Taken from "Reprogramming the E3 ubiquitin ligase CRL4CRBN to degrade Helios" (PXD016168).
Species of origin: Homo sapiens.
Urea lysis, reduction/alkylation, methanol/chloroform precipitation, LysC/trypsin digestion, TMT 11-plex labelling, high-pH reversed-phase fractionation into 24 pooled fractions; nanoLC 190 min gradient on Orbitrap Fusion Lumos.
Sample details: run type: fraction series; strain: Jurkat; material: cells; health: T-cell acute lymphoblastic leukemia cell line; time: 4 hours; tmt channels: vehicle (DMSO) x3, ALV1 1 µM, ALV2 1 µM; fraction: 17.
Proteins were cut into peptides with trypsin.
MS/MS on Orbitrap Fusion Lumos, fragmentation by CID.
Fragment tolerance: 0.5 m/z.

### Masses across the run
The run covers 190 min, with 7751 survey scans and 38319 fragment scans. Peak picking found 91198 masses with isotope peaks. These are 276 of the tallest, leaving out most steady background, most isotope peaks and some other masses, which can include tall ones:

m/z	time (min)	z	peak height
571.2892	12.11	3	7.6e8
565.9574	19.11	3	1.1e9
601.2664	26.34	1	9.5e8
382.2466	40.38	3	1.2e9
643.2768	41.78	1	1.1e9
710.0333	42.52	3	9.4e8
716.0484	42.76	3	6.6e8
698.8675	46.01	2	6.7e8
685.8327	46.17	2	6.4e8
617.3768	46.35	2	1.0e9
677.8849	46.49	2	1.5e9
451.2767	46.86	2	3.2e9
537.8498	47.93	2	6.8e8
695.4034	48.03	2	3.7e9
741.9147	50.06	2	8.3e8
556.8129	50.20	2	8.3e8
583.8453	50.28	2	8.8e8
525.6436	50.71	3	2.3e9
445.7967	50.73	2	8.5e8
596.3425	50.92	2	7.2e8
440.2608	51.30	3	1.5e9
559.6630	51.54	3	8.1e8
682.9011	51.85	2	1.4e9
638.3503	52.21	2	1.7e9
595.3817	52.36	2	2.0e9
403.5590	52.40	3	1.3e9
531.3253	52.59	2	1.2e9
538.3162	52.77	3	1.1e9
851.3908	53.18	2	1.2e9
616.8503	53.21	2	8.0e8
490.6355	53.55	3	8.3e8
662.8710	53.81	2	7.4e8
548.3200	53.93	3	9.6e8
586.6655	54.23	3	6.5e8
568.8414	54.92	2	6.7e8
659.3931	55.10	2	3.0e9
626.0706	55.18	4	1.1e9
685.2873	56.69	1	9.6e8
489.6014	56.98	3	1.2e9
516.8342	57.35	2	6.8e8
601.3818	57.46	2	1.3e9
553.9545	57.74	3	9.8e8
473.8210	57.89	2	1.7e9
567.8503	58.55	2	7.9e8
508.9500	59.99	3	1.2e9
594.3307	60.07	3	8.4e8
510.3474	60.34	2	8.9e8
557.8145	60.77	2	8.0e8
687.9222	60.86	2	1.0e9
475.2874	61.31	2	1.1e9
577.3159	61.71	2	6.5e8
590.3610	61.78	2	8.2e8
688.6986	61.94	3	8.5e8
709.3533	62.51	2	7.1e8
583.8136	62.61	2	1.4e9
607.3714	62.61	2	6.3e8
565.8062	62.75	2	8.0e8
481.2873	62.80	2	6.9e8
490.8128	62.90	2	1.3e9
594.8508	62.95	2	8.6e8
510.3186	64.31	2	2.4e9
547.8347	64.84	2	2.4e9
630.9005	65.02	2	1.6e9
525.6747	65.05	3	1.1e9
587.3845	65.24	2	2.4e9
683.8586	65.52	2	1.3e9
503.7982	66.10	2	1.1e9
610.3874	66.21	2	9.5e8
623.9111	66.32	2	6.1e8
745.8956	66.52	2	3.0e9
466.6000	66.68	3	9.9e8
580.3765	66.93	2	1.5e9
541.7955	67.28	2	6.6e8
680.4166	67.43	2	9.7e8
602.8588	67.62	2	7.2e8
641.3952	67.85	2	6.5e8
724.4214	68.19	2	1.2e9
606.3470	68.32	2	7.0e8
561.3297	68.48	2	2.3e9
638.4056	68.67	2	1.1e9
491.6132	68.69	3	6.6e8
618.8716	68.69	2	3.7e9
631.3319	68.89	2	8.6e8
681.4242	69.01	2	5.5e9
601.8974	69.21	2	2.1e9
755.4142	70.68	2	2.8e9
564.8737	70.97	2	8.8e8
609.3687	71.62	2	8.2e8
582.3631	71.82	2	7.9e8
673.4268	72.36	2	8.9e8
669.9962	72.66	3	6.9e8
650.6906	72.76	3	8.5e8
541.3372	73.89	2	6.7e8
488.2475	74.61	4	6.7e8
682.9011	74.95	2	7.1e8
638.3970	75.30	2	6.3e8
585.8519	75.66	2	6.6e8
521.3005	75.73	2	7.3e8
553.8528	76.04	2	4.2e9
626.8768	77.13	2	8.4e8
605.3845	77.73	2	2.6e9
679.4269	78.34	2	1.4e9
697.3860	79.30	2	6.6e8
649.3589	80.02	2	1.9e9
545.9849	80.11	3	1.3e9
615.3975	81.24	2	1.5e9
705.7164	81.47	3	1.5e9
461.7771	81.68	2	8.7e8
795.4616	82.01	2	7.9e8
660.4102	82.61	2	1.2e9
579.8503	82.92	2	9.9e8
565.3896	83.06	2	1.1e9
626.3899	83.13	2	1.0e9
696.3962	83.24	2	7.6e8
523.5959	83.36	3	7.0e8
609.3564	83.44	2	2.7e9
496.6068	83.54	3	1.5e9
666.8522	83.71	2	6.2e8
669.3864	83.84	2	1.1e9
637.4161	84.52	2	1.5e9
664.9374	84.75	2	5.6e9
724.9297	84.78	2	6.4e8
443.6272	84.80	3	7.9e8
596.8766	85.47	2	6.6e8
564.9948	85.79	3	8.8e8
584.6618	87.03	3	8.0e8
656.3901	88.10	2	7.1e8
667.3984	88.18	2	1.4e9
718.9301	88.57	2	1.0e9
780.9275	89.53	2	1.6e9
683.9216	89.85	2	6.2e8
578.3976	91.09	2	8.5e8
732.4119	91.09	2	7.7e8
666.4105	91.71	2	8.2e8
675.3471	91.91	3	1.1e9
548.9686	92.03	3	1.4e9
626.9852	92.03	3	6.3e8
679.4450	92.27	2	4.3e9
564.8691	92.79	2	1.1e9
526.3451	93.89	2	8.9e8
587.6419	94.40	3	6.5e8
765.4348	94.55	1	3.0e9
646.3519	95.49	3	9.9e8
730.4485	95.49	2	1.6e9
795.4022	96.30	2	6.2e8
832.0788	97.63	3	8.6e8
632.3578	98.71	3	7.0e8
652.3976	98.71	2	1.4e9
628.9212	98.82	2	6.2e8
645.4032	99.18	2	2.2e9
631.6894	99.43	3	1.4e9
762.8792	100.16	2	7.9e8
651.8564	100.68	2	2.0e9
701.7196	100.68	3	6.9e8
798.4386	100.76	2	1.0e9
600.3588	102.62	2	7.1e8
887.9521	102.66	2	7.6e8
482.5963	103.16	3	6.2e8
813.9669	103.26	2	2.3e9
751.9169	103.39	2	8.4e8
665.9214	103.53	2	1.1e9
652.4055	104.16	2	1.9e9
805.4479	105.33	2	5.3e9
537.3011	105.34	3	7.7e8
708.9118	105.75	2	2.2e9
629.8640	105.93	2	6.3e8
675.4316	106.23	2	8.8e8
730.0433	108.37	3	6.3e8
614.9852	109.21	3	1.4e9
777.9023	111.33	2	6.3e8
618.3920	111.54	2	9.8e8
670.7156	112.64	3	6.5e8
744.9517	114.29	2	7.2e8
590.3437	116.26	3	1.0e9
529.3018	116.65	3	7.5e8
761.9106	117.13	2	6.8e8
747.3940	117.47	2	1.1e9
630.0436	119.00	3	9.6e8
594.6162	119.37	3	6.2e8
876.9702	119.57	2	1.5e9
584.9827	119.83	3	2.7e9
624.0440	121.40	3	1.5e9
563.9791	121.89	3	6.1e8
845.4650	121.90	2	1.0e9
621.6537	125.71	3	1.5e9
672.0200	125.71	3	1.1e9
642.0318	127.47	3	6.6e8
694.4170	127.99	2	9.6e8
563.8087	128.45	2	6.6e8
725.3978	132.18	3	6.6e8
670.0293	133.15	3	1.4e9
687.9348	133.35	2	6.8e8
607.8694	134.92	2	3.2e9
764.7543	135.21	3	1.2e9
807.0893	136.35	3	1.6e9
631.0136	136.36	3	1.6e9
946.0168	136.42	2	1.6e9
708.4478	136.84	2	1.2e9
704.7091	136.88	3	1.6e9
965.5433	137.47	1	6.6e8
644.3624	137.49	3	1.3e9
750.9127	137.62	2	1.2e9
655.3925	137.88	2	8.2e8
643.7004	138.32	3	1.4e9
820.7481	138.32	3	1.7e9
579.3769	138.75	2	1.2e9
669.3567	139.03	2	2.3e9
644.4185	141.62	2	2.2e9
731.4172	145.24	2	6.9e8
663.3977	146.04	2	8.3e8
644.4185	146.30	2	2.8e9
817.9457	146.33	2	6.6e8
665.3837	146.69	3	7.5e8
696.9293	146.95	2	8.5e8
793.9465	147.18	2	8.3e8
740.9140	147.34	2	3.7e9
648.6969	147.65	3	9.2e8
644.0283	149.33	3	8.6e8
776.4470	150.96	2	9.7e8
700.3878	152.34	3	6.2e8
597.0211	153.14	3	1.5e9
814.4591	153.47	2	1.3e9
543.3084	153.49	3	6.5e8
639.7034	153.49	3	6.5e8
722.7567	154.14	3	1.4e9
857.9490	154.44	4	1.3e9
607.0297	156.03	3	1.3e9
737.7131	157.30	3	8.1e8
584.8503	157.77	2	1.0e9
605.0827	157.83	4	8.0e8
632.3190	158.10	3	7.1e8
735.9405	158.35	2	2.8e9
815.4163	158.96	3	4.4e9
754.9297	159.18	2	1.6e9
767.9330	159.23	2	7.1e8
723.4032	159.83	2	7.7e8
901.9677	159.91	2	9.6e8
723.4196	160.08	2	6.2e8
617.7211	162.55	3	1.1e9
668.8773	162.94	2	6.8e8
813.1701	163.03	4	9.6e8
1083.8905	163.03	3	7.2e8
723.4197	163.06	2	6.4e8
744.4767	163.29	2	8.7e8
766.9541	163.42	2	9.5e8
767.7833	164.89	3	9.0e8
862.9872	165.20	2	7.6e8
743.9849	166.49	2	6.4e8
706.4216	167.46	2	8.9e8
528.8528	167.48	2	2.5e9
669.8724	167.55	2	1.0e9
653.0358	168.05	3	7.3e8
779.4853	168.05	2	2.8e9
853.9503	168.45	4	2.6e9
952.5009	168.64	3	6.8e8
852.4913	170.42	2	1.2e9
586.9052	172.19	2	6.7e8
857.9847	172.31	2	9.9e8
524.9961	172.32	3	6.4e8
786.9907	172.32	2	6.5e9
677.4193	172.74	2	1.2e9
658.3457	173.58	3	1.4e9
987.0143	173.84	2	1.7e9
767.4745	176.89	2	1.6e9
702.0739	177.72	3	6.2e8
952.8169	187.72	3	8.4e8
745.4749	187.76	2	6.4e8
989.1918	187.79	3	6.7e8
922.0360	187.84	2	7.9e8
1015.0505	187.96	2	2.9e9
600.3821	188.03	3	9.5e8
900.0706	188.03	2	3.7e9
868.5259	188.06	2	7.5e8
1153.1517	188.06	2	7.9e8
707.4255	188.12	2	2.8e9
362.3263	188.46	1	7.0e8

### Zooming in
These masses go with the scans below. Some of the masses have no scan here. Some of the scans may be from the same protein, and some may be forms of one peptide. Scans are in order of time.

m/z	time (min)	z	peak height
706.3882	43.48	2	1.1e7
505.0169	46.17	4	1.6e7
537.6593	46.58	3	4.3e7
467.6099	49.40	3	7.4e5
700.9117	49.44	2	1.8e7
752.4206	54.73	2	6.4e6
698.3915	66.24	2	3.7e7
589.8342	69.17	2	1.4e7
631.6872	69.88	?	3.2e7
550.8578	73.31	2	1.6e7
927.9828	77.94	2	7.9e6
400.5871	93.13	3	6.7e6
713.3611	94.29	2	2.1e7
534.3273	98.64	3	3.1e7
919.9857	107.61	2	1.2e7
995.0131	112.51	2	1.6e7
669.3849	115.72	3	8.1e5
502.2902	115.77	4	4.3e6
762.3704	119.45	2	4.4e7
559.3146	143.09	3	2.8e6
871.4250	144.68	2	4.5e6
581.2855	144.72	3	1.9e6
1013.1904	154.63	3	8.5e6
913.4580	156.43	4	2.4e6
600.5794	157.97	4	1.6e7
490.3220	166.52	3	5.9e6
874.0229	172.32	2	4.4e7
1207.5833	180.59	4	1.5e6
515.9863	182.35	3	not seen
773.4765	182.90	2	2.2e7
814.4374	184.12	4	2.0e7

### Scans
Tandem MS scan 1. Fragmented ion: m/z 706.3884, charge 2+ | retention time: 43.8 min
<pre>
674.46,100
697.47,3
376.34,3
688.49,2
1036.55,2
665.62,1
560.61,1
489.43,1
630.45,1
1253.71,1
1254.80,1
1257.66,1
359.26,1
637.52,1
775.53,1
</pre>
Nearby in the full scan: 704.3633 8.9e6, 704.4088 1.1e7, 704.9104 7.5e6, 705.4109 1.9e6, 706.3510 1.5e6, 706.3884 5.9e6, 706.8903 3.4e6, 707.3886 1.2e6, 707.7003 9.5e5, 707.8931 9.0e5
Putative peptide: [TMT6plex]-EMM[Oxidation]SQALK[TMT6plex] (confidence 50%); [TMT6plex]-EM[Oxidation]MSQALK[TMT6plex] (confidence 40%)
Positional isomers that this scan does not fully resolve.
Source protein: Protein C-ets-1 (ETS1, P14921)
Annotation (first sequence): 376.34 = y1, 489.43 = y2, 697.47 = precursor-H2O^2

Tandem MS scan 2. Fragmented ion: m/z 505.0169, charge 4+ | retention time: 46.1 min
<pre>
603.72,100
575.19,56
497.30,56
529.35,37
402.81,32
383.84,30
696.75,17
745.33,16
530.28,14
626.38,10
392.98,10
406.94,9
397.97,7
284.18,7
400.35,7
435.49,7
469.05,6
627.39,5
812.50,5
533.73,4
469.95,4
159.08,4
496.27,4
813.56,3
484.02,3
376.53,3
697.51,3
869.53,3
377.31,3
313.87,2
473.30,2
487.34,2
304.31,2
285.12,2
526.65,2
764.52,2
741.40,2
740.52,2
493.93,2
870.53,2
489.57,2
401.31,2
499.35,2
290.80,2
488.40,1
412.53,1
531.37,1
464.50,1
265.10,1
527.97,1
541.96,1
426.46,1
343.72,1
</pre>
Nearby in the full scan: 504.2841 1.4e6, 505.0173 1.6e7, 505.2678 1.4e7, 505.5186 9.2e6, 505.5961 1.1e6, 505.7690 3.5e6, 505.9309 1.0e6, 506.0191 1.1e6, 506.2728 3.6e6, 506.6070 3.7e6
Putative peptide: [TMT6plex]-AVEPWGPDLHRPEER (confidence 99%)
Source protein: Zinc finger protein 48 (ZNF48, Q96MX3)
Annotation: 304.31 = y2, 530.28 = y4, 575.19 = y9^2, 383.84 = y9^3, 603.72 = y10^2, 402.81 = y10^3, 696.75 = y11^2, 745.33 = y12^2, 400.35 = b2, 529.35 = b3, 626.38 = b4, 812.50 = b5, 406.94 = b5^2, 869.53 = b6, 484.02 = b7^2, 159.08 = immonium W, 401.31 = b2+i, 531.37 = y4+i, 627.39 = b4+i, 870.53 = b6+i

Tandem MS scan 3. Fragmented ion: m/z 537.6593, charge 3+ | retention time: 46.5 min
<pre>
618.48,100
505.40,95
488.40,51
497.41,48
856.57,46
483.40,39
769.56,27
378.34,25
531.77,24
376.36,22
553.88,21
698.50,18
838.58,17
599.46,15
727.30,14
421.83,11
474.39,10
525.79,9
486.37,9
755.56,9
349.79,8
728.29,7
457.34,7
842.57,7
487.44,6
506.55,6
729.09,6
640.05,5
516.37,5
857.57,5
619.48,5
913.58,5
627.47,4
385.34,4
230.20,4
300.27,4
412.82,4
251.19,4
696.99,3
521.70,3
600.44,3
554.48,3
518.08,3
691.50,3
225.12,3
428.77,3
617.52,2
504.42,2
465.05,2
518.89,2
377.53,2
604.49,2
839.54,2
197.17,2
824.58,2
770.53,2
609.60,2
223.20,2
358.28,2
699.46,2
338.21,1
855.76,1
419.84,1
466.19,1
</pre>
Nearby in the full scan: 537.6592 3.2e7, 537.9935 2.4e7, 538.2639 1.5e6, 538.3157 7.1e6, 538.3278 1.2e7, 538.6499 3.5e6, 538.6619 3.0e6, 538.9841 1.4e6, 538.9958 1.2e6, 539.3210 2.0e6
Putative peptide: [TMT6plex]-QQLVASHLEK[TMT6plex] (confidence 99%)
Source protein: Dynactin subunit 2 (DCTN2, Q13561)
Annotation: 376.36 = y1, 505.40 = y2, 618.48 = y3, 755.56 = y4, 378.34 = y4^2, 842.57 = y5, 421.83 = y5^2, 913.58 = y6, 457.34 = y6^2, 627.47 = y9^2, 486.37 = b2, 599.46 = b3, 698.50 = b4, 769.56 = b5, 385.34 = b5^2, 856.57 = b6, 497.41 = b7^2, 553.88 = b8^2, 838.58 = b6-H2O, 488.40 = b7-H2O^2 or y2-NH3, 531.77 = precursor-H2O^3, 377.53 = y1+i, 506.55 = y2+i, 619.48 = y3+i, 699.46 = b4+i, 770.53 = b5+i, 857.57 = b6+i

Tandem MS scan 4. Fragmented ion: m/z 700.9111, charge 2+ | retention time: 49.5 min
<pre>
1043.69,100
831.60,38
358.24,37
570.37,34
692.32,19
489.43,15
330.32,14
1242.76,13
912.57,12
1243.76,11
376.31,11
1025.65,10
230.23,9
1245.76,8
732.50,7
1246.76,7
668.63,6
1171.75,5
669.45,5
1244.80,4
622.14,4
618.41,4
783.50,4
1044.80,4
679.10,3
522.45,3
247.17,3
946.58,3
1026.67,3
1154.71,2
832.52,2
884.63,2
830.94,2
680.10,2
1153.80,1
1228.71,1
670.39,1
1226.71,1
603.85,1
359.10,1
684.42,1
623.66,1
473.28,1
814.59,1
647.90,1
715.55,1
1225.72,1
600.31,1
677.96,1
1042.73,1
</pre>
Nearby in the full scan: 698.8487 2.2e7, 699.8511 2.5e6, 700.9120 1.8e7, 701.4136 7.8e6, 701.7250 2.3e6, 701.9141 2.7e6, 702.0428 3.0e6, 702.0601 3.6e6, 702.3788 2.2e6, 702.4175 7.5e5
Putative peptide: [TMT6plex]-QPDVNELK[TMT6plex] (confidence 99%)
Source protein: E3 ubiquitin-protein ligase HERC2 (HERC2, O95714)
Annotation: 376.31 = y1, 489.43 = y2, 618.41 = y3, 732.50 = y4, 831.60 = y5, 946.58 = y6, 1043.69 = y7, 522.45 = y7^2, 358.24 = b1, 570.37 = b3, 669.45 = b4, 783.50 = b5, 912.57 = b6, 1025.65 = b7, 330.32 = a1, 359.10 = b1+i, 670.39 = b4+i, 832.52 = y5+i, 1044.80 = y7+i

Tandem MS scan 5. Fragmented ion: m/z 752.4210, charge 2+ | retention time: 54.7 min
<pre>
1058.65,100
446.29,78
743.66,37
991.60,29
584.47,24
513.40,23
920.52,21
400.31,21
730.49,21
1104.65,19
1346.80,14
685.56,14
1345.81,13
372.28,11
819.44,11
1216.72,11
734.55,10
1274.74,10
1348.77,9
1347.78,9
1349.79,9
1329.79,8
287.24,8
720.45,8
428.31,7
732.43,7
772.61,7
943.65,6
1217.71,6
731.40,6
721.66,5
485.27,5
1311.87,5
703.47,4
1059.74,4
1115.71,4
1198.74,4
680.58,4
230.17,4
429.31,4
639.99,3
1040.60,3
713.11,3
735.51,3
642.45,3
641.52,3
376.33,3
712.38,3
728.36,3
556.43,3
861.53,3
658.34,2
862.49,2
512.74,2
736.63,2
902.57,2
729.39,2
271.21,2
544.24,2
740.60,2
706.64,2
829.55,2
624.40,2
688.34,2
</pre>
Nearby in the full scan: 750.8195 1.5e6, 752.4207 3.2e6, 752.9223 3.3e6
Putative peptide: [TMT6plex]-GLLATSGNDGTIR (confidence 99%)
Source protein: Probable E3 ubiquitin-protein ligase HERC1 (HERC1, Q15751)
Annotation: 446.29 = y4, 732.43 = y7, 819.44 = y8, 920.52 = y9, 991.60 = y10, 1104.65 = y11, 287.24 = b1, 400.31 = b2, 513.40 = b3, 584.47 = b4, 685.56 = b5, 772.61 = b6, 829.55 = b7, 943.65 = b8, 1058.65 = b9, 1115.71 = b10, 1216.72 = b11, 1329.79 = b12, 271.21 = y2-NH3, 428.31 = y4-H2O, 658.34 = y6-NH3, 902.57 = y9-H2O, 1040.60 = b9-H2O, 1198.74 = b11-H2O, 1311.87 = b12-H2O, 556.43 = a4, 372.28 = a2 or y3-NH3, 743.66 = precursor-H2O^2, 1059.74 = b9+i

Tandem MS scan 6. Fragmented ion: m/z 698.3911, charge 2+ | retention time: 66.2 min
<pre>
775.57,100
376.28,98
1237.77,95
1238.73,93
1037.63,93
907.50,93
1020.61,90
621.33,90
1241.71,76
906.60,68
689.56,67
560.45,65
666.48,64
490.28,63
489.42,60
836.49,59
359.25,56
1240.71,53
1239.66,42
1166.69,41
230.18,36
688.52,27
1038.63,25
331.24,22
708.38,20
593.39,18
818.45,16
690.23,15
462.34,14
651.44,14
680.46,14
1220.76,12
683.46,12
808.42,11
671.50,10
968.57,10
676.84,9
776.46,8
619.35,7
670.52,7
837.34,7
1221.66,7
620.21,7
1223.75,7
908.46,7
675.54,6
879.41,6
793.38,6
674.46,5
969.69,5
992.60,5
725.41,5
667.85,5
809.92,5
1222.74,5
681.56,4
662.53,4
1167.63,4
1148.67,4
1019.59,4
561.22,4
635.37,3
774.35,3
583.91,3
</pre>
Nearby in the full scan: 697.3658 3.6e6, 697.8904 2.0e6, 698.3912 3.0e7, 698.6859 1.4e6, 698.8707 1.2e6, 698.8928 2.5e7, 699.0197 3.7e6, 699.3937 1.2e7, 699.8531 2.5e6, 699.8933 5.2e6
Putative peptide: [TMT6plex]-EMMSQALK[TMT6plex] (confidence 99%)
Source protein: Protein C-ets-1 (ETS1, P14921)
Annotation: 376.28 = y1, 489.42 = y2, 560.45 = y3, 688.52 = y4, 775.57 = y5, 906.60 = y6, 1037.63 = y7, 359.25 = b1, 490.28 = b2, 621.33 = b3, 708.38 = b4, 836.49 = b5, 907.50 = b6, 1020.61 = b7, 670.52 = y4-H2O, 671.50 = y4-NH3, 1019.59 = y7-H2O, 818.45 = b5-H2O, 331.24 = a1, 462.34 = a2, 593.39 = a3, 680.46 = a4, 808.42 = a5, 879.41 = a6, 992.60 = a7, 689.56 = precursor-H2O^2, 776.46 = y5+i, 837.34 = b5+i, 908.46 = b6+i, 1038.63 = y7+i

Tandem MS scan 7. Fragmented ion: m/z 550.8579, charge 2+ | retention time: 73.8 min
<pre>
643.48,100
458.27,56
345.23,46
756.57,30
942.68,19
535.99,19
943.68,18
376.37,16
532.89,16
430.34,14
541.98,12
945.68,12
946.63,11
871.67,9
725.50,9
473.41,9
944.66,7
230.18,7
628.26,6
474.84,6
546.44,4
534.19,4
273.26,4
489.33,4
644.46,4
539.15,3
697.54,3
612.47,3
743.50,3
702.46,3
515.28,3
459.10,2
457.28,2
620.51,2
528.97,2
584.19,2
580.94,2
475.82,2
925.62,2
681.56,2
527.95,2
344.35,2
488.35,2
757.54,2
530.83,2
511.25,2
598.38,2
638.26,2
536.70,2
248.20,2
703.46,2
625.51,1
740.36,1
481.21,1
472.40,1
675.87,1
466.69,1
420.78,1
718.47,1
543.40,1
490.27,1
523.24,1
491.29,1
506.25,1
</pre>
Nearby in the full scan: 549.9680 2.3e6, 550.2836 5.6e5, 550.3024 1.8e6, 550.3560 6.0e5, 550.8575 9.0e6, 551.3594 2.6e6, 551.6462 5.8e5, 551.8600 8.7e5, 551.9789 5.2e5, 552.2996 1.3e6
Putative peptide: no reliable match

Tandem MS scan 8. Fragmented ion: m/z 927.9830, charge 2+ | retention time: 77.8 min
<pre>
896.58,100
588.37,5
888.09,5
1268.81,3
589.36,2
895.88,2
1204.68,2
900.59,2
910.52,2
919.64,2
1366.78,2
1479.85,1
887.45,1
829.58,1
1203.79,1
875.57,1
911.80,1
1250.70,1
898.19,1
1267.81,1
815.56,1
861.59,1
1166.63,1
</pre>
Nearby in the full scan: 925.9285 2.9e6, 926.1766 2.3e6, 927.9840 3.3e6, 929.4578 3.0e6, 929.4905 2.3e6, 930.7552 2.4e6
Putative peptide: [TMT6plex]-M[Oxidation]LSLNNYSVPQSTR (confidence 60%); anything else (confidence 40%)
Source protein: Protein mono-ADP-ribosyltransferase PARP9 (PARP9, Q8IXQ6), if the peptide is right
Annotation: 588.37 = y5, 589.36 = y5+i

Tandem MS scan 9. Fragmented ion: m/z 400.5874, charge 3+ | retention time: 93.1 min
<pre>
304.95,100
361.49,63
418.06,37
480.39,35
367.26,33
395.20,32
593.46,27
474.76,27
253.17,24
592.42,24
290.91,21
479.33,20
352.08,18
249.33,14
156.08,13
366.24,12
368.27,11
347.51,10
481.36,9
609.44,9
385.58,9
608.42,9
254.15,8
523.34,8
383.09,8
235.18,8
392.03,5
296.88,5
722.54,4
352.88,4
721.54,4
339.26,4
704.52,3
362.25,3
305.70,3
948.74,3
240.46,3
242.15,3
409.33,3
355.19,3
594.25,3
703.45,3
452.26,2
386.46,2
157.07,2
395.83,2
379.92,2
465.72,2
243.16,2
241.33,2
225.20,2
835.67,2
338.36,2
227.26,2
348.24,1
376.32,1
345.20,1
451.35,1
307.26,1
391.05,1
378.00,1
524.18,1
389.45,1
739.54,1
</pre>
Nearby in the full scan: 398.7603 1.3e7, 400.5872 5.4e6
Putative peptide: [TMT6plex]-HLQLLLPH (confidence 99%)
Source protein: Probable E3 ubiquitin-protein ligase HERC1 (HERC1, Q15751)
Annotation: 156.08 = y1, 253.17 = y2, 366.24 = y3, 479.33 = y4, 592.42 = y5, 296.88 = y5^2, 367.26 = b1, 480.39 = b2, 608.42 = b3, 304.95 = b3^2, 721.54 = b4, 361.49 = b4^2, 418.06 = b5^2, 474.76 = b6^2, 235.18 = y2-H2O, 339.26 = a1, 452.26 = a2, 368.27 = b1+i, 481.36 = b2+i

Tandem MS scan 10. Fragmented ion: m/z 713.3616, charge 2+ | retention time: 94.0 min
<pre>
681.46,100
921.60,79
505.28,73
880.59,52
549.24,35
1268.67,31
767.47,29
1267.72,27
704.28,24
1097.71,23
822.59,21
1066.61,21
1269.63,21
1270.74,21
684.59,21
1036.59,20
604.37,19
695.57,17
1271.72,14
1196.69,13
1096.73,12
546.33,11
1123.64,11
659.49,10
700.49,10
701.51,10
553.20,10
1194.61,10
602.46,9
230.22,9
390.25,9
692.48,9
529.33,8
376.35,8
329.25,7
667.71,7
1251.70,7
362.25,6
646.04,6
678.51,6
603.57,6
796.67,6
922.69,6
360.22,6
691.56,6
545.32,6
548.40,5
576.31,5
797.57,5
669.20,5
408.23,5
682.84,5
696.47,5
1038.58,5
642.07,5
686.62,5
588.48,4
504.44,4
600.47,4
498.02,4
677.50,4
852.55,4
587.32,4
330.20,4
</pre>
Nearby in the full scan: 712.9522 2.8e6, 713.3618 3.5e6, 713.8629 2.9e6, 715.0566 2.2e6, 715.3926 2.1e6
Putative peptide: [TMT6plex]-C[Carbamidomethyl]DVYLWGAGR (confidence 99%)
Source protein: Probable E3 ubiquitin-protein ligase HERC1 (HERC1, Q15751)
Annotation: 360.22 = y4, 546.33 = y5, 659.49 = y6, 822.59 = y7, 921.60 = y8, 1036.59 = y9, 390.25 = b1, 505.28 = b2, 604.37 = b3, 767.47 = b4, 880.59 = b5, 1066.61 = b6, 1123.64 = b7, 1194.61 = b8, 1251.70 = b9, 529.33 = y5-NH3, 587.32 = b3-NH3, 362.25 = a1, 576.31 = a3, 852.55 = a5, 1038.58 = a6, 704.28 = precursor-H2O^2, 922.69 = y8+i

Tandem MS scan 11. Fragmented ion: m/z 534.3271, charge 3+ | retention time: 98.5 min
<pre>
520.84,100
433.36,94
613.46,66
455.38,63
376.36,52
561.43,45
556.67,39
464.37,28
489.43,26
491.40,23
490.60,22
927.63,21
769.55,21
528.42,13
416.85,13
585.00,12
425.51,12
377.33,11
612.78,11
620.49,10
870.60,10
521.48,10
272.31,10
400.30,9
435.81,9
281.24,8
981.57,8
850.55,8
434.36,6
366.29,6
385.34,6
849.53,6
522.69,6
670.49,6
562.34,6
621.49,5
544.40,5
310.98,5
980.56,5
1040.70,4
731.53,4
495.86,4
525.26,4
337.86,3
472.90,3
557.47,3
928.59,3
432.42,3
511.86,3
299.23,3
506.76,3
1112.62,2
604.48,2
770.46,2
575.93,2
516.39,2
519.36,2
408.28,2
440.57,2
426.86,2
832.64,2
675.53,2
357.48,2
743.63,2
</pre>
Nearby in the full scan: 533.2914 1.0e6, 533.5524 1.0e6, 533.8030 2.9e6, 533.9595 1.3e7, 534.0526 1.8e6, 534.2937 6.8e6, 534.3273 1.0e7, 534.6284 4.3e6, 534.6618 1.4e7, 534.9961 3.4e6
Putative peptide: [TMT6plex]-EPTLVTGLQGK[TMT6plex] (confidence 99%)
Source protein: Probable E3 ubiquitin-protein ligase HERC1 (HERC1, Q15751)
Annotation: 376.36 = y1, 433.36 = y2, 561.43 = y3, 281.24 = y3^2, 337.86 = y4^2, 731.53 = y5, 366.29 = y5^2, 832.64 = y6, 416.85 = y6^2, 670.49 = b4, 769.55 = b5, 385.34 = b5^2, 870.60 = b6, 435.81 = b6^2, 927.63 = b7, 464.37 = b7^2, 1040.70 = b8, 520.84 = b8^2, 585.00 = b9^2, 613.46 = b10^2, 544.40 = y3-NH3, 455.38 = b7-H2O^2, 511.86 = b8-H2O^2, 575.93 = b9-H2O^2, 604.48 = b10-H2O^2, 528.42 = precursor-H2O^3, 377.33 = y1+i, 434.36 = y2+i, 562.34 = y3+i, 770.46 = b5+i, 928.59 = b7+i

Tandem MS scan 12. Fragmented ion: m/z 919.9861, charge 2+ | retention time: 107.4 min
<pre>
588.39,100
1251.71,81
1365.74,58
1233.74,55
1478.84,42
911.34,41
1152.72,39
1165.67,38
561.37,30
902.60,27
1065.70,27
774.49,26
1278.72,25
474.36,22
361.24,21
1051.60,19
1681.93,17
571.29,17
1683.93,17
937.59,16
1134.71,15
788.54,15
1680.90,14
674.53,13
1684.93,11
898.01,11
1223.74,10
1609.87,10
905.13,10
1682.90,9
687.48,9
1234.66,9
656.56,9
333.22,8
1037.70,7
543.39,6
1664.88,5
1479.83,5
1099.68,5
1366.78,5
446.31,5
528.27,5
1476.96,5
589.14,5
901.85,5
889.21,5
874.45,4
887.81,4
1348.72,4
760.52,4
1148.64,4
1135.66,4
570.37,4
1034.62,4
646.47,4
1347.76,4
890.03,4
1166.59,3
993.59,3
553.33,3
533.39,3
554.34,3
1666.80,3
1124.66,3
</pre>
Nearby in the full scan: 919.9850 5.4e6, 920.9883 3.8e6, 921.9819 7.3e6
Putative peptide: [TMT6plex]-MLSLNNYSVPQSTR (confidence 99%)
Source protein: Protein mono-ADP-ribosyltransferase PARP9 (PARP9, Q8IXQ6)
Annotation: 588.39 = y5, 687.48 = y6, 774.49 = y7, 937.59 = y8, 1051.60 = y9, 1165.67 = y10, 1278.72 = y11, 1365.74 = y12, 1478.84 = y13, 361.24 = b1, 474.36 = b2, 561.37 = b3, 674.53 = b4, 788.54 = b5, 902.60 = b6, 1065.70 = b7, 1152.72 = b8, 1251.71 = b9, 1476.96 = b11, 1664.88 = b13, 570.37 = y5-H2O, 571.29 = y5-NH3, 1034.62 = y9-NH3, 1148.64 = y10-NH3, 1347.76 = y12-H2O, 543.39 = b3-H2O, 656.56 = b4-H2O, 1134.71 = b8-H2O, 1233.74 = b9-H2O, 333.22 = a1, 446.31 = a2, 533.39 = a3, 646.47 = a4, 760.52 = a5, 874.45 = a6, 1037.70 = a7, 1124.66 = a8, 1223.74 = a9, 911.34 = precursor-H2O^2, 1166.59 = y10+i, 1234.66 = b9-H2O+i, 1366.78 = y12+i, 1479.83 = y13+i

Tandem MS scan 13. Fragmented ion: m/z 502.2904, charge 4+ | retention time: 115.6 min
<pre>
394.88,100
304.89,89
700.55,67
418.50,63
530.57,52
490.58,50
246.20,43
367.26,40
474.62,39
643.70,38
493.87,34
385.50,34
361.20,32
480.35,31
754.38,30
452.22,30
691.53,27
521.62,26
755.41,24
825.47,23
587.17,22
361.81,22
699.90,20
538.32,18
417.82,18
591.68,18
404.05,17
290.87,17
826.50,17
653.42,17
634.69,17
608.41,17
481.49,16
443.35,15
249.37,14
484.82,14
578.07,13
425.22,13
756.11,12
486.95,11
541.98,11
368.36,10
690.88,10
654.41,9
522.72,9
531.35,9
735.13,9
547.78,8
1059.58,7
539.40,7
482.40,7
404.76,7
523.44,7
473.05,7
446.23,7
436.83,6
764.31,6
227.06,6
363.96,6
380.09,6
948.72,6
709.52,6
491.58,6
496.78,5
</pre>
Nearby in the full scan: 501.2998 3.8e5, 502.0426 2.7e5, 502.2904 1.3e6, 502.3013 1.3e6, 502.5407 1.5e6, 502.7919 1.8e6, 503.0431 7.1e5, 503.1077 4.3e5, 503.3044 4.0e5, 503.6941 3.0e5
Compared with scan 9, the neutral mass is about 806.39 Da heavier. Shared peaks include that scan's b1, b2, b3, b3^2, b4^2, b5^2 and b6^2. Moved by the same mass, divided by the ion's charge: scan 9's y2 to 1059.58 (y9 here), y5^2 to 699.90 (y12^2 here).
Putative peptide: [TMT6plex]-HLQLLLPHATDIYSR (confidence 99%)
Source protein: Probable E3 ubiquitin-protein ligase HERC1 (HERC1, Q15751)
Annotation: 425.22 = y3, 538.32 = y4, 653.42 = y5, 754.38 = y6, 825.47 = y7, 1059.58 = y9, 530.57 = y9^2, 587.17 = y10^2, 643.70 = y11^2, 699.90 = y12^2, 367.26 = b1, 480.35 = b2, 608.41 = b3, 304.89 = b3^2, 361.20 = b4^2, 417.82 = b5^2, 474.62 = b6^2, 591.68 = b8^2, 394.88 = b8^3, 735.13 = b11^2, 490.58 = b11^3, 578.07 = y10-H2O^2, 690.88 = y12-H2O^2, 452.22 = b10^3 or a2, 368.36 = b1+i, 539.40 = y4+i, 654.41 = y5+i

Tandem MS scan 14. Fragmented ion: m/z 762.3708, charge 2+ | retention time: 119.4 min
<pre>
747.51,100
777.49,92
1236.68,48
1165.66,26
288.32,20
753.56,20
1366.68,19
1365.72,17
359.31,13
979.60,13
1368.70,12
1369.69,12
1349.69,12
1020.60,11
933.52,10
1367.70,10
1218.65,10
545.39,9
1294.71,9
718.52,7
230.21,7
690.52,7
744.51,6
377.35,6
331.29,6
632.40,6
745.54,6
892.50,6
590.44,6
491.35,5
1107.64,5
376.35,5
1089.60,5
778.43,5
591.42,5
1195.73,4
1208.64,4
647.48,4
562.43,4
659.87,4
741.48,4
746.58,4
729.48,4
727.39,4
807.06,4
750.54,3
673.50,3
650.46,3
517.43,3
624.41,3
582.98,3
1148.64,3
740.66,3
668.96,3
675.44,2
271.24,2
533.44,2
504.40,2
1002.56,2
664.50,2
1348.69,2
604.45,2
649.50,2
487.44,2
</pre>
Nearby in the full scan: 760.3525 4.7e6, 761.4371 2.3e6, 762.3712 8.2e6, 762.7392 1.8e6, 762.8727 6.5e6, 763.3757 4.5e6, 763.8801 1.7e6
Putative peptide: [TMT6plex]-EWSDWSSELR (confidence 99%)
Source protein: E3 ubiquitin-protein ligase HERC2 (HERC2, O95714)
Annotation: 288.32 = y2, 504.40 = y4, 777.49 = y6, 892.50 = y7, 979.60 = y8, 1165.66 = y9, 359.31 = b1, 545.39 = b2, 632.40 = b3, 747.51 = b4, 933.52 = b5, 1020.60 = b6, 1107.64 = b7, 1236.68 = b8, 1349.69 = b9, 271.24 = y2-NH3, 487.44 = y4-NH3, 1148.64 = y9-NH3, 729.48 = b4-H2O, 1002.56 = b6-H2O, 1089.60 = b7-H2O, 1218.65 = b8-H2O, 331.29 = a1, 517.43 = a2, 604.45 = a3, 1208.64 = a8, 753.56 = precursor-H2O^2, 778.43 = y6+i

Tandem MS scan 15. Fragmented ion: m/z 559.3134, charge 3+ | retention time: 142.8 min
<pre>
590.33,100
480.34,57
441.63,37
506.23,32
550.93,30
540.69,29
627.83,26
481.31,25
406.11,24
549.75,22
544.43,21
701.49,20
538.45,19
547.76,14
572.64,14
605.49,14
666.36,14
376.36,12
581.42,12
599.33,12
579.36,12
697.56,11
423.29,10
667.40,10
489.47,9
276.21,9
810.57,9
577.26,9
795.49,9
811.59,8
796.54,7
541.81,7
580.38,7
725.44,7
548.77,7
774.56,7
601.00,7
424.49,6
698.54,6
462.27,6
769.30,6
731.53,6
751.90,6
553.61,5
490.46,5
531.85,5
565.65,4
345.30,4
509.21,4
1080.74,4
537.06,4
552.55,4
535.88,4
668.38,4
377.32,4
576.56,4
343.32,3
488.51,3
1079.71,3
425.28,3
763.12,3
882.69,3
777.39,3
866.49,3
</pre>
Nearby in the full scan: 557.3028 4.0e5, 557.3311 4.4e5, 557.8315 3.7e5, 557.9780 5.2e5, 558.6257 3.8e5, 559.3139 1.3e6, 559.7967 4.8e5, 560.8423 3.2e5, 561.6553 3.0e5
Putative peptide: [TMT6plex]-LPLSGLAESVGM[Oxidation]TR (confidence 99%)
Source protein: Centrosomal protein of 85 kDa (CEP85, Q6P2H3)
Annotation: 276.21 = y2, 423.29 = y3, 480.34 = y4, 579.36 = y5, 666.36 = y6, 795.49 = y7, 866.49 = y8, 343.32 = b1, 697.56 = b5, 810.57 = b6, 441.63 = b7^2, 506.23 = b8^2, 549.75 = b9^2, 599.33 = b10^2, 627.83 = b11^2, 462.27 = y4-H2O, 777.39 = y7-H2O, 1079.71 = b9-H2O, 481.31 = y4+i, 698.54 = b5+i

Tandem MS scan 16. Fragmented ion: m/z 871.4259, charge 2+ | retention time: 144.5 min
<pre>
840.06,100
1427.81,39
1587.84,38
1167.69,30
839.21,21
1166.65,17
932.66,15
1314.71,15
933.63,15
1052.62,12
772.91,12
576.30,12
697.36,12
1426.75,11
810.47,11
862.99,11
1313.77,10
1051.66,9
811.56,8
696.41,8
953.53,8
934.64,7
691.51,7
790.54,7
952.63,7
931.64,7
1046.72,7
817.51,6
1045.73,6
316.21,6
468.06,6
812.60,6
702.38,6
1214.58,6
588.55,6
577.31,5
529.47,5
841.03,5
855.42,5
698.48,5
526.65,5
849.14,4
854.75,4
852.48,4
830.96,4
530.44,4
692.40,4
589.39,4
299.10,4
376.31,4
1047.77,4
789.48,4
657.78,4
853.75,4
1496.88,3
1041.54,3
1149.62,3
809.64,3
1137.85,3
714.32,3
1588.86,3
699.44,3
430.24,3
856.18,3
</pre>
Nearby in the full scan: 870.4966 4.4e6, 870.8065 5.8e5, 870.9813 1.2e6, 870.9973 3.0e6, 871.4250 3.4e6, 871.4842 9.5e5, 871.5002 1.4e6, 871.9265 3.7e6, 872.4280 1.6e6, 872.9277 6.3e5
Putative peptide: [TMT6plex]-SLSGGASYVDFLC[Carbamidomethyl]H (confidence 99%)
Source protein: Protein transport protein Sec24C (SEC24C, P53992)
Annotation: 316.21 = y2, 576.30 = y4, 691.51 = y5, 790.54 = y6, 953.53 = y7, 430.24 = b2, 702.38 = b6, 789.48 = b7, 952.63 = b8, 1051.66 = b9, 1166.65 = b10, 1313.77 = b11, 1426.75 = b12, 577.31 = y4+i, 692.40 = y5+i

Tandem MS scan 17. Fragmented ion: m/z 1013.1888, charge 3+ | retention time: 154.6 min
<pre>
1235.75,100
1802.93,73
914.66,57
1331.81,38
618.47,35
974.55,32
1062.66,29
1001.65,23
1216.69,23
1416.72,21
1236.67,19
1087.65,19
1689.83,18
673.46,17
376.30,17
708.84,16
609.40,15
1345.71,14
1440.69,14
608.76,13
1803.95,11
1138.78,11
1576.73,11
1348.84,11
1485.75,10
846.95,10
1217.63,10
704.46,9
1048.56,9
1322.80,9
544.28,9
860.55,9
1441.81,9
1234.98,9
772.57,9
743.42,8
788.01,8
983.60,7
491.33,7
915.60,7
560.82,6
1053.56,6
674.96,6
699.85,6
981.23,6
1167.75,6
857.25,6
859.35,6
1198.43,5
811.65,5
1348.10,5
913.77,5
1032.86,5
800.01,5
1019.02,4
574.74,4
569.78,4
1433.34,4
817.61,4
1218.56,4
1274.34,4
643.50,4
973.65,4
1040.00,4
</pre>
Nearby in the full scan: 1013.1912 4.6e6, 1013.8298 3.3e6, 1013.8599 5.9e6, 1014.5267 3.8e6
Putative peptide: [TMT6plex]-IGNEESDLEEAC[Carbamidomethyl]ILPHSPINVDK[TMT6plex] (confidence 99%)
Source protein: E3 ubiquitin-protein ligase HERC2 (HERC2, O95714) (or a close relative)
Annotation: 376.30 = y1, 491.33 = y2, 704.46 = y4, 817.61 = y5, 914.66 = y6, 1001.65 = y7, 1138.78 = y8, 1235.75 = y9, 618.47 = y9^2, 1348.84 = y10, 674.96 = y10^2, 811.65 = y12^2, 846.95 = y13^2, 1032.86 = y16^2, 1198.43 = y19^2, 1348.10 = y22^2, 643.50 = b4, 772.57 = b5, 859.35 = b6, 974.55 = b7, 1087.65 = b8, 1216.69 = b9, 1345.71 = b10, 673.46 = b10^2, 1416.72 = b11, 708.84 = b11^2, 1576.73 = b12, 1689.83 = b13, 1802.93 = b14, 1019.02 = b16^2, 1062.66 = b17^2, 1167.75 = b19^2, 1274.34 = b21^2, 1331.81 = b22^2, 983.60 = y7-H2O, 699.85 = b11-H2O^2, 1053.56 = b17-H2O^2, 1322.80 = b22-H2O^2, 915.60 = y6+i, 1217.63 = b9+i, 1236.67 = y9+i, 1803.95 = b14+i

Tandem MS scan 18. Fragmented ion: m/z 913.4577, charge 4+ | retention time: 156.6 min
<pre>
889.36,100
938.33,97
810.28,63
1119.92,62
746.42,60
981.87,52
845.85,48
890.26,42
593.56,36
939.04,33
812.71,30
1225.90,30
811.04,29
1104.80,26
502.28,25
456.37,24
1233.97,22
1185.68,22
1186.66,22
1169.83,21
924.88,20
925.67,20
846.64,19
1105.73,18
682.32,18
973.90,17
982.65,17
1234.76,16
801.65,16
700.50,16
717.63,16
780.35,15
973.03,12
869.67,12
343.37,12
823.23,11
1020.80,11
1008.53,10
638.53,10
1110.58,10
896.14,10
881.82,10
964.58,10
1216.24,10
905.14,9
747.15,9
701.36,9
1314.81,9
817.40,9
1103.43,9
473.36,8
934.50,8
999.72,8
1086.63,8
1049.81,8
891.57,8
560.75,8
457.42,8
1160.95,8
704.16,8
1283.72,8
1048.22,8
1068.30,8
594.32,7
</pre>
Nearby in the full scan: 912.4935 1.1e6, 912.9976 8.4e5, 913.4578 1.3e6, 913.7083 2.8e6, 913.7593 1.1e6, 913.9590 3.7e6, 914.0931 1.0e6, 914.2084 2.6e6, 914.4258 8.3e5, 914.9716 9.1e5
Putative peptide: [TMT6plex]-LIGPSC[Carbamidomethyl]DNVEEDMNASAQGASATVLEETRK[TMT6plex] (confidence 99%)
Source protein: E3 ubiquitin-protein ligase HERC2 (HERC2, O95714)
Annotation: 891.57 = y5, 638.53 = y9^2, 717.63 = y11^2, 746.42 = y12^2, 810.28 = y13^2, 889.36 = y15^2, 924.88 = y16^2, 1104.80 = y19^2, 1233.97 = y21^2, 343.37 = b1, 456.37 = b2, 1185.68 = b9, 1314.81 = b10, 938.33 = b15^2, 845.85 = y14^2 or b13^2, 981.87 = y17^2 or b16^2, 1086.63 = b8 or y7-NH3, 457.42 = b2+i

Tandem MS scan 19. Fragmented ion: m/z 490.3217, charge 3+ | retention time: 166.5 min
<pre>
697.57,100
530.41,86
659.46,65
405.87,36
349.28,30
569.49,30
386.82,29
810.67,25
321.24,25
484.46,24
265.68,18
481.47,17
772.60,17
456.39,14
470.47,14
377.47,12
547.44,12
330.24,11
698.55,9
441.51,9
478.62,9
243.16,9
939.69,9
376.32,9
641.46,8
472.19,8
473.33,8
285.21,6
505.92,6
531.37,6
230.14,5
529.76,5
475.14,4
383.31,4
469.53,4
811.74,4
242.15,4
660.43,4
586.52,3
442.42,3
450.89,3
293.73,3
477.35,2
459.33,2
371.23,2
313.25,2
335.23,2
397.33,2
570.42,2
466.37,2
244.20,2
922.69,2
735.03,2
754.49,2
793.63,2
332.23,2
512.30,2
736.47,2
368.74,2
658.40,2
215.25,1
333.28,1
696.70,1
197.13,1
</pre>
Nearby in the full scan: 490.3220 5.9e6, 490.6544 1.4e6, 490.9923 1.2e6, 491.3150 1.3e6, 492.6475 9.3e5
Putative peptide: [TMT6plex]-LLLQLEAT[Dehydrated]K[TMT6plex] (confidence 90%)
Source protein: Dynactin subunit 2 (DCTN2, Q13561)
Annotation: 376.32 = y1, 459.33 = y2, 530.41 = y3, 265.68 = y3^2, 659.46 = y4, 330.24 = y4^2, 772.60 = y5, 386.82 = y5^2, 450.89 = y6^2, 456.39 = b2, 569.49 = b3, 697.57 = b4, 349.28 = b4^2, 810.67 = b5, 405.87 = b5^2, 939.69 = b6, 470.47 = b6^2, 505.92 = b7^2, 547.44 = b8^2, 641.46 = y4-H2O, 321.24 = y4-H2O^2, 484.46 = precursor-H2O^3, 531.37 = y3+i, 570.42 = b3+i, 660.43 = y4+i, 698.55 = b4+i, 811.74 = b5+i

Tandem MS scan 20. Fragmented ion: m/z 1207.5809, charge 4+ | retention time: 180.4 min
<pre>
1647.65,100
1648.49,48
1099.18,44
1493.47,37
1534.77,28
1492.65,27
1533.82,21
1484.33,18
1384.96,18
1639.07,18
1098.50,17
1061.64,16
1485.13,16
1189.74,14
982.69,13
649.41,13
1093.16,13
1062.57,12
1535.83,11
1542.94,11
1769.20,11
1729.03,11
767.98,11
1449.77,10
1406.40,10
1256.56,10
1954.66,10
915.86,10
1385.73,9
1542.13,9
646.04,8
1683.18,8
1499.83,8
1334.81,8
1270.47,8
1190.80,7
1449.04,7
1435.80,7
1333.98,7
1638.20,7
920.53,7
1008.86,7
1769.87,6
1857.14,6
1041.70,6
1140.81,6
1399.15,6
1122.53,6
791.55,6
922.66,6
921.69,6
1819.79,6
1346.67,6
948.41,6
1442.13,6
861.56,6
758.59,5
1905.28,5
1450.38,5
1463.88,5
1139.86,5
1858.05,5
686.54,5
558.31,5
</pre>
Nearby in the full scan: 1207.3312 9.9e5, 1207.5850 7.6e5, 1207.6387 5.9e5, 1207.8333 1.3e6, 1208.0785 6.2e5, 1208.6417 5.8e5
Putative peptide: [TMT6plex]-TC[Carbamidomethyl]ASPDSIQTGDAPIVSETC[Carbamidomethyl]EVYVWGSN[Deamidated]SSHQLVEGTQEK[TMT6plex] with an M+1 precursor (confidence 60%); [TMT6plex]-TC[Carbamidomethyl]ASPDSIQTGDAPIVSETC[Carbamidomethyl]EVYVWGSNSSHQ[Deamidated]LVEGTQEK[TMT6plex] with an M+1 precursor (confidence 25%); anything else (confidence 15%)
Source protein: Probable E3 ubiquitin-protein ligase HERC1 (HERC1, Q15751)
Annotation (first sequence): 791.55 = y5, 1384.96 = y22^2, 1492.65 = y24^2, 1542.13 = y25^2, 1647.65 = y27^2, 1683.18 = y28^2, 1769.20 = y30^2, 649.41 = b4, 861.56 = b6, 948.41 = b7, 1061.64 = b8, 646.04 = b10^2, 1533.82 = b13, 1189.74 = b9 or y19^2, 1062.57 = b8+i

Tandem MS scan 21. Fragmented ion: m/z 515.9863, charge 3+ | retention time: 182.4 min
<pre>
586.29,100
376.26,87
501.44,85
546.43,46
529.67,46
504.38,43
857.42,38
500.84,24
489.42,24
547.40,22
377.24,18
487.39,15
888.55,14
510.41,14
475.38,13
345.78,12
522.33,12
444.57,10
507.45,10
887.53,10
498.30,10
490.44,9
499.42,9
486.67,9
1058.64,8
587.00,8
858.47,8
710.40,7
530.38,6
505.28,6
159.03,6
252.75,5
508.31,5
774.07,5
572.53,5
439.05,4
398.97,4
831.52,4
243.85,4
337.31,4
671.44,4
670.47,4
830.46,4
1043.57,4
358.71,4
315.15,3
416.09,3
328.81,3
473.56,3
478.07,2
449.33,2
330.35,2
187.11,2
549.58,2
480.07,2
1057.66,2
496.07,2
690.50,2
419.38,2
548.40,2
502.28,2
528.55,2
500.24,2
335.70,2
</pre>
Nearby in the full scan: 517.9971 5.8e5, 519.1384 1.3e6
Putative peptide: [TMT6plex]-IDVLC[Carbamidomethyl]GIGIK[TMT6plex] (confidence 99%)
Source protein: Probable E3 ubiquitin-protein ligase HERC1 (HERC1, Q15751)
Annotation: 376.26 = y1, 489.42 = y2, 546.43 = y3, 330.35 = y4^2, 358.71 = y5^2, 439.05 = y6^2, 670.47 = b4, 830.46 = b5, 887.53 = b6, 444.57 = b6^2, 500.84 = b7^2, 1057.66 = b8, 529.67 = b8^2, 586.29 = b9^2, 510.41 = precursor-H2O^3, 377.24 = y1+i, 490.44 = y2+i, 547.40 = y3+i

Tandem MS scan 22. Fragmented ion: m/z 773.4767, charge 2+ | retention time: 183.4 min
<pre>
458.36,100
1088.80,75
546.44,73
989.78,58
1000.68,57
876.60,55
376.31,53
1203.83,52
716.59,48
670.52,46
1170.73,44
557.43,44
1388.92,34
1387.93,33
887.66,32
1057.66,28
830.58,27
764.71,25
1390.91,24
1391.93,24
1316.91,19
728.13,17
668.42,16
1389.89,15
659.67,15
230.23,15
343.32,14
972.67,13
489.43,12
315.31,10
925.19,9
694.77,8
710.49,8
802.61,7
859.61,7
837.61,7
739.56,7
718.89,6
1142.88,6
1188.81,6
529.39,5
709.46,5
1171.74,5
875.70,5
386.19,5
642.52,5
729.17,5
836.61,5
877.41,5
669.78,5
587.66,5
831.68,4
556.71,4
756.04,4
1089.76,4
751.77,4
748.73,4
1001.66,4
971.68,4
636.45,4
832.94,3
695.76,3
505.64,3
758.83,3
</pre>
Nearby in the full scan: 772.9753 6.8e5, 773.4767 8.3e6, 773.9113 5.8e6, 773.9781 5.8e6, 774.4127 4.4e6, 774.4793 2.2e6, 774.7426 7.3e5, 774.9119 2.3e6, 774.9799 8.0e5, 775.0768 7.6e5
Same neutral mass as scan 21, in a different charge state. Recurring here: that scan's b4, b5, b6, b8, y1, y2 and y3.
Putative peptide: [TMT6plex]-IDVLC[Carbamidomethyl]GIGIK[TMT6plex] (confidence 99%)
Source protein: Probable E3 ubiquitin-protein ligase HERC1 (HERC1, Q15751)
Annotation: 376.31 = y1, 489.43 = y2, 546.44 = y3, 659.67 = y4, 716.59 = y5, 876.60 = y6, 989.78 = y7, 1088.80 = y8, 1203.83 = y9, 343.32 = b1, 458.36 = b2, 557.43 = b3, 670.52 = b4, 830.58 = b5, 887.66 = b6, 1000.68 = b7, 1057.66 = b8, 1170.73 = b9, 971.68 = y7-H2O, 315.31 = a1, 802.61 = a5, 972.67 = y7-NH3 or a7, 764.71 = precursor-H2O^2, 831.68 = b5+i, 877.41 = y6+i, 1001.66 = b7+i, 1089.76 = y8+i, 1171.74 = b9+i

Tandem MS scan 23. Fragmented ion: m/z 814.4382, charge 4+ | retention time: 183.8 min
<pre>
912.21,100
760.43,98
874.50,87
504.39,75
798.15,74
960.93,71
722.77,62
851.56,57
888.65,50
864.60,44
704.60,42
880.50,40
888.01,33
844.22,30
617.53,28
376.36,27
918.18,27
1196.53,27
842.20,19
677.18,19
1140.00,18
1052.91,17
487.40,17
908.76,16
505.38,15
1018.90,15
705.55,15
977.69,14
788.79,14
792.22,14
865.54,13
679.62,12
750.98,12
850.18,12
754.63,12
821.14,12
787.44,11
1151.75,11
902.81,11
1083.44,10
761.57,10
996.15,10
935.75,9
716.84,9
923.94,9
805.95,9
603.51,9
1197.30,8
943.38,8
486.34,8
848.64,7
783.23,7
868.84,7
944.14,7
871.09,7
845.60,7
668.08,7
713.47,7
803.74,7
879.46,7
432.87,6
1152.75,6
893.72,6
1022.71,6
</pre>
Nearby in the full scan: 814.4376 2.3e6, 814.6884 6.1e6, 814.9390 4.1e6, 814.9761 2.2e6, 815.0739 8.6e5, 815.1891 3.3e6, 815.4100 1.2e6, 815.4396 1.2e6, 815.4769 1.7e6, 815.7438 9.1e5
Putative peptide: [TMT6plex]-FLLGTSSSENSQPAHLHELLC[Carbamidomethyl]SLQK[TMT6plex] (confidence 99%)
Source protein: Probable E3 ubiquitin-protein ligase HERC1 (HERC1, Q15751)
Annotation: 376.36 = y1, 504.39 = y2, 617.53 = y3, 704.60 = y4, 864.60 = y5, 432.87 = y5^2, 977.69 = y6, 888.01 = y13^2, 1052.91 = y16^2, 603.51 = b3, 848.64 = b6, 935.75 = b7, 1022.71 = b8, 1151.75 = b9, 893.72 = b15^2, 1018.90 = b17^2, 1083.44 = b18^2, 722.77 = b18^3, 1140.00 = b19^2, 760.43 = b19^3, 1196.53 = b20^2, 798.15 = b20^3, 851.56 = b21^3, 880.50 = b22^3, 918.18 = b23^3, 486.34 = y2-H2O, 487.40 = y2-NH3, 505.38 = y2+i, 705.55 = y4+i, 865.54 = y5+i, 1152.75 = b9+i

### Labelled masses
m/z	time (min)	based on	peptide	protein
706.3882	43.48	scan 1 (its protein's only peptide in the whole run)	[TMT6plex]-EMM[Oxidation]SQALK[TMT6plex] (site uncertain)	ETS1 (rests on one peptide)
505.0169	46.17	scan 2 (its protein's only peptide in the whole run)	[TMT6plex]-AVEPWGPDLHRPEER	ZNF48 (rests on one peptide)
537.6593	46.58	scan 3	[TMT6plex]-QQLVASHLEK[TMT6plex]	DCTN2
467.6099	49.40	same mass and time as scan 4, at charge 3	[TMT6plex]-QPDVNELK[TMT6plex]	HERC2
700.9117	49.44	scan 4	[TMT6plex]-QPDVNELK[TMT6plex]	HERC2
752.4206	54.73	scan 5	[TMT6plex]-GLLATSGNDGTIR	HERC1
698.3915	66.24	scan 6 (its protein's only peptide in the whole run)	[TMT6plex]-EMMSQALK[TMT6plex]	ETS1 (rests on one peptide)
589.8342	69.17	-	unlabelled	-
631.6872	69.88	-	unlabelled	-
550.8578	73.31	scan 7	unlabelled	-
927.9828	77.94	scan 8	[TMT6plex]-M[Oxidation]LSLNNYSVPQSTR (uncertain)	PARP9, if the peptide is right
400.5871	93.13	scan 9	[TMT6plex]-HLQLLLPH	HERC1
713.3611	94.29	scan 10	[TMT6plex]-C[Carbamidomethyl]DVYLWGAGR	HERC1
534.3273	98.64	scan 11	[TMT6plex]-EPTLVTGLQGK[TMT6plex]	HERC1
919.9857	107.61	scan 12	[TMT6plex]-MLSLNNYSVPQSTR	PARP9
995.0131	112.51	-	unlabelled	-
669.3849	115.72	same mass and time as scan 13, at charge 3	[TMT6plex]-HLQLLLPHATDIYSR	HERC1
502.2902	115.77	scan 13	[TMT6plex]-HLQLLLPHATDIYSR	HERC1
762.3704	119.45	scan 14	[TMT6plex]-EWSDWSSELR	HERC2
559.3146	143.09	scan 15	[TMT6plex]-LPLSGLAESVGM[Oxidation]TR	CEP85
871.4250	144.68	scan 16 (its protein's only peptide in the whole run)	[TMT6plex]-SLSGGASYVDFLC[Carbamidomethyl]H	SEC24C (rests on one peptide)
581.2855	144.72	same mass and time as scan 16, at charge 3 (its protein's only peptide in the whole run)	[TMT6plex]-SLSGGASYVDFLC[Carbamidomethyl]H	SEC24C (rests on one peptide)
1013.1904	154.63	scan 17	[TMT6plex]-IGNEESDLEEAC[Carbamidomethyl]ILPHSPINVDK[TMT6plex]	HERC2 (or a close relative)
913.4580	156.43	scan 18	[TMT6plex]-LIGPSC[Carbamidomethyl]DNVEEDMNASAQGASATVLEETRK[TMT6plex]	HERC2
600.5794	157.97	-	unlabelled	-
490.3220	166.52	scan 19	[TMT6plex]-LLLQLEAT[Dehydrated]K[TMT6plex]	DCTN2
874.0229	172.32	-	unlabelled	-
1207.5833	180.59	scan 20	[TMT6plex]-TC[Carbamidomethyl]ASPDSIQTGDAPIVSETC[Carbamidomethyl]EVYVWGSN[Deamidated]SSHQLVEGTQEK[TMT6plex] with an M+1 precursor (uncertain)	HERC1
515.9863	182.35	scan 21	[TMT6plex]-IDVLC[Carbamidomethyl]GIGIK[TMT6plex]	HERC1
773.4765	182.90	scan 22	[TMT6plex]-IDVLC[Carbamidomethyl]GIGIK[TMT6plex]	HERC1
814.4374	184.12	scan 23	[TMT6plex]-FLLGTSSSENSQPAHLHELLC[Carbamidomethyl]SLQK[TMT6plex]	HERC1

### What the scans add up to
- Scans 3 and 19: 2 peptides of Dynactin subunit 2 (DCTN2, Q13561). These scans cover residues 147-156 and 177-185 of its 401 residues.
- Scans 4, 14, 17 and 18: 4 peptides of E3 ubiquitin-protein ligase HERC2 (HERC2, O95714). These scans cover residues 106-113, 1572-1594, 1820-1849 and 3672-3681 of its 4834 residues. 1 of the peptides could also come from a close relative.
- Scans 5, 9, 10, 11, 13, 20, 21, 22 and 23: 8 peptides of Probable E3 ubiquitin-protein ligase HERC1 (HERC1, Q15751). These scans cover residues 353-392, 970-994, 1018-1032, 3441-3453, 3997-4006, 4233-4242 and 4333-4343 of its 4861 residues.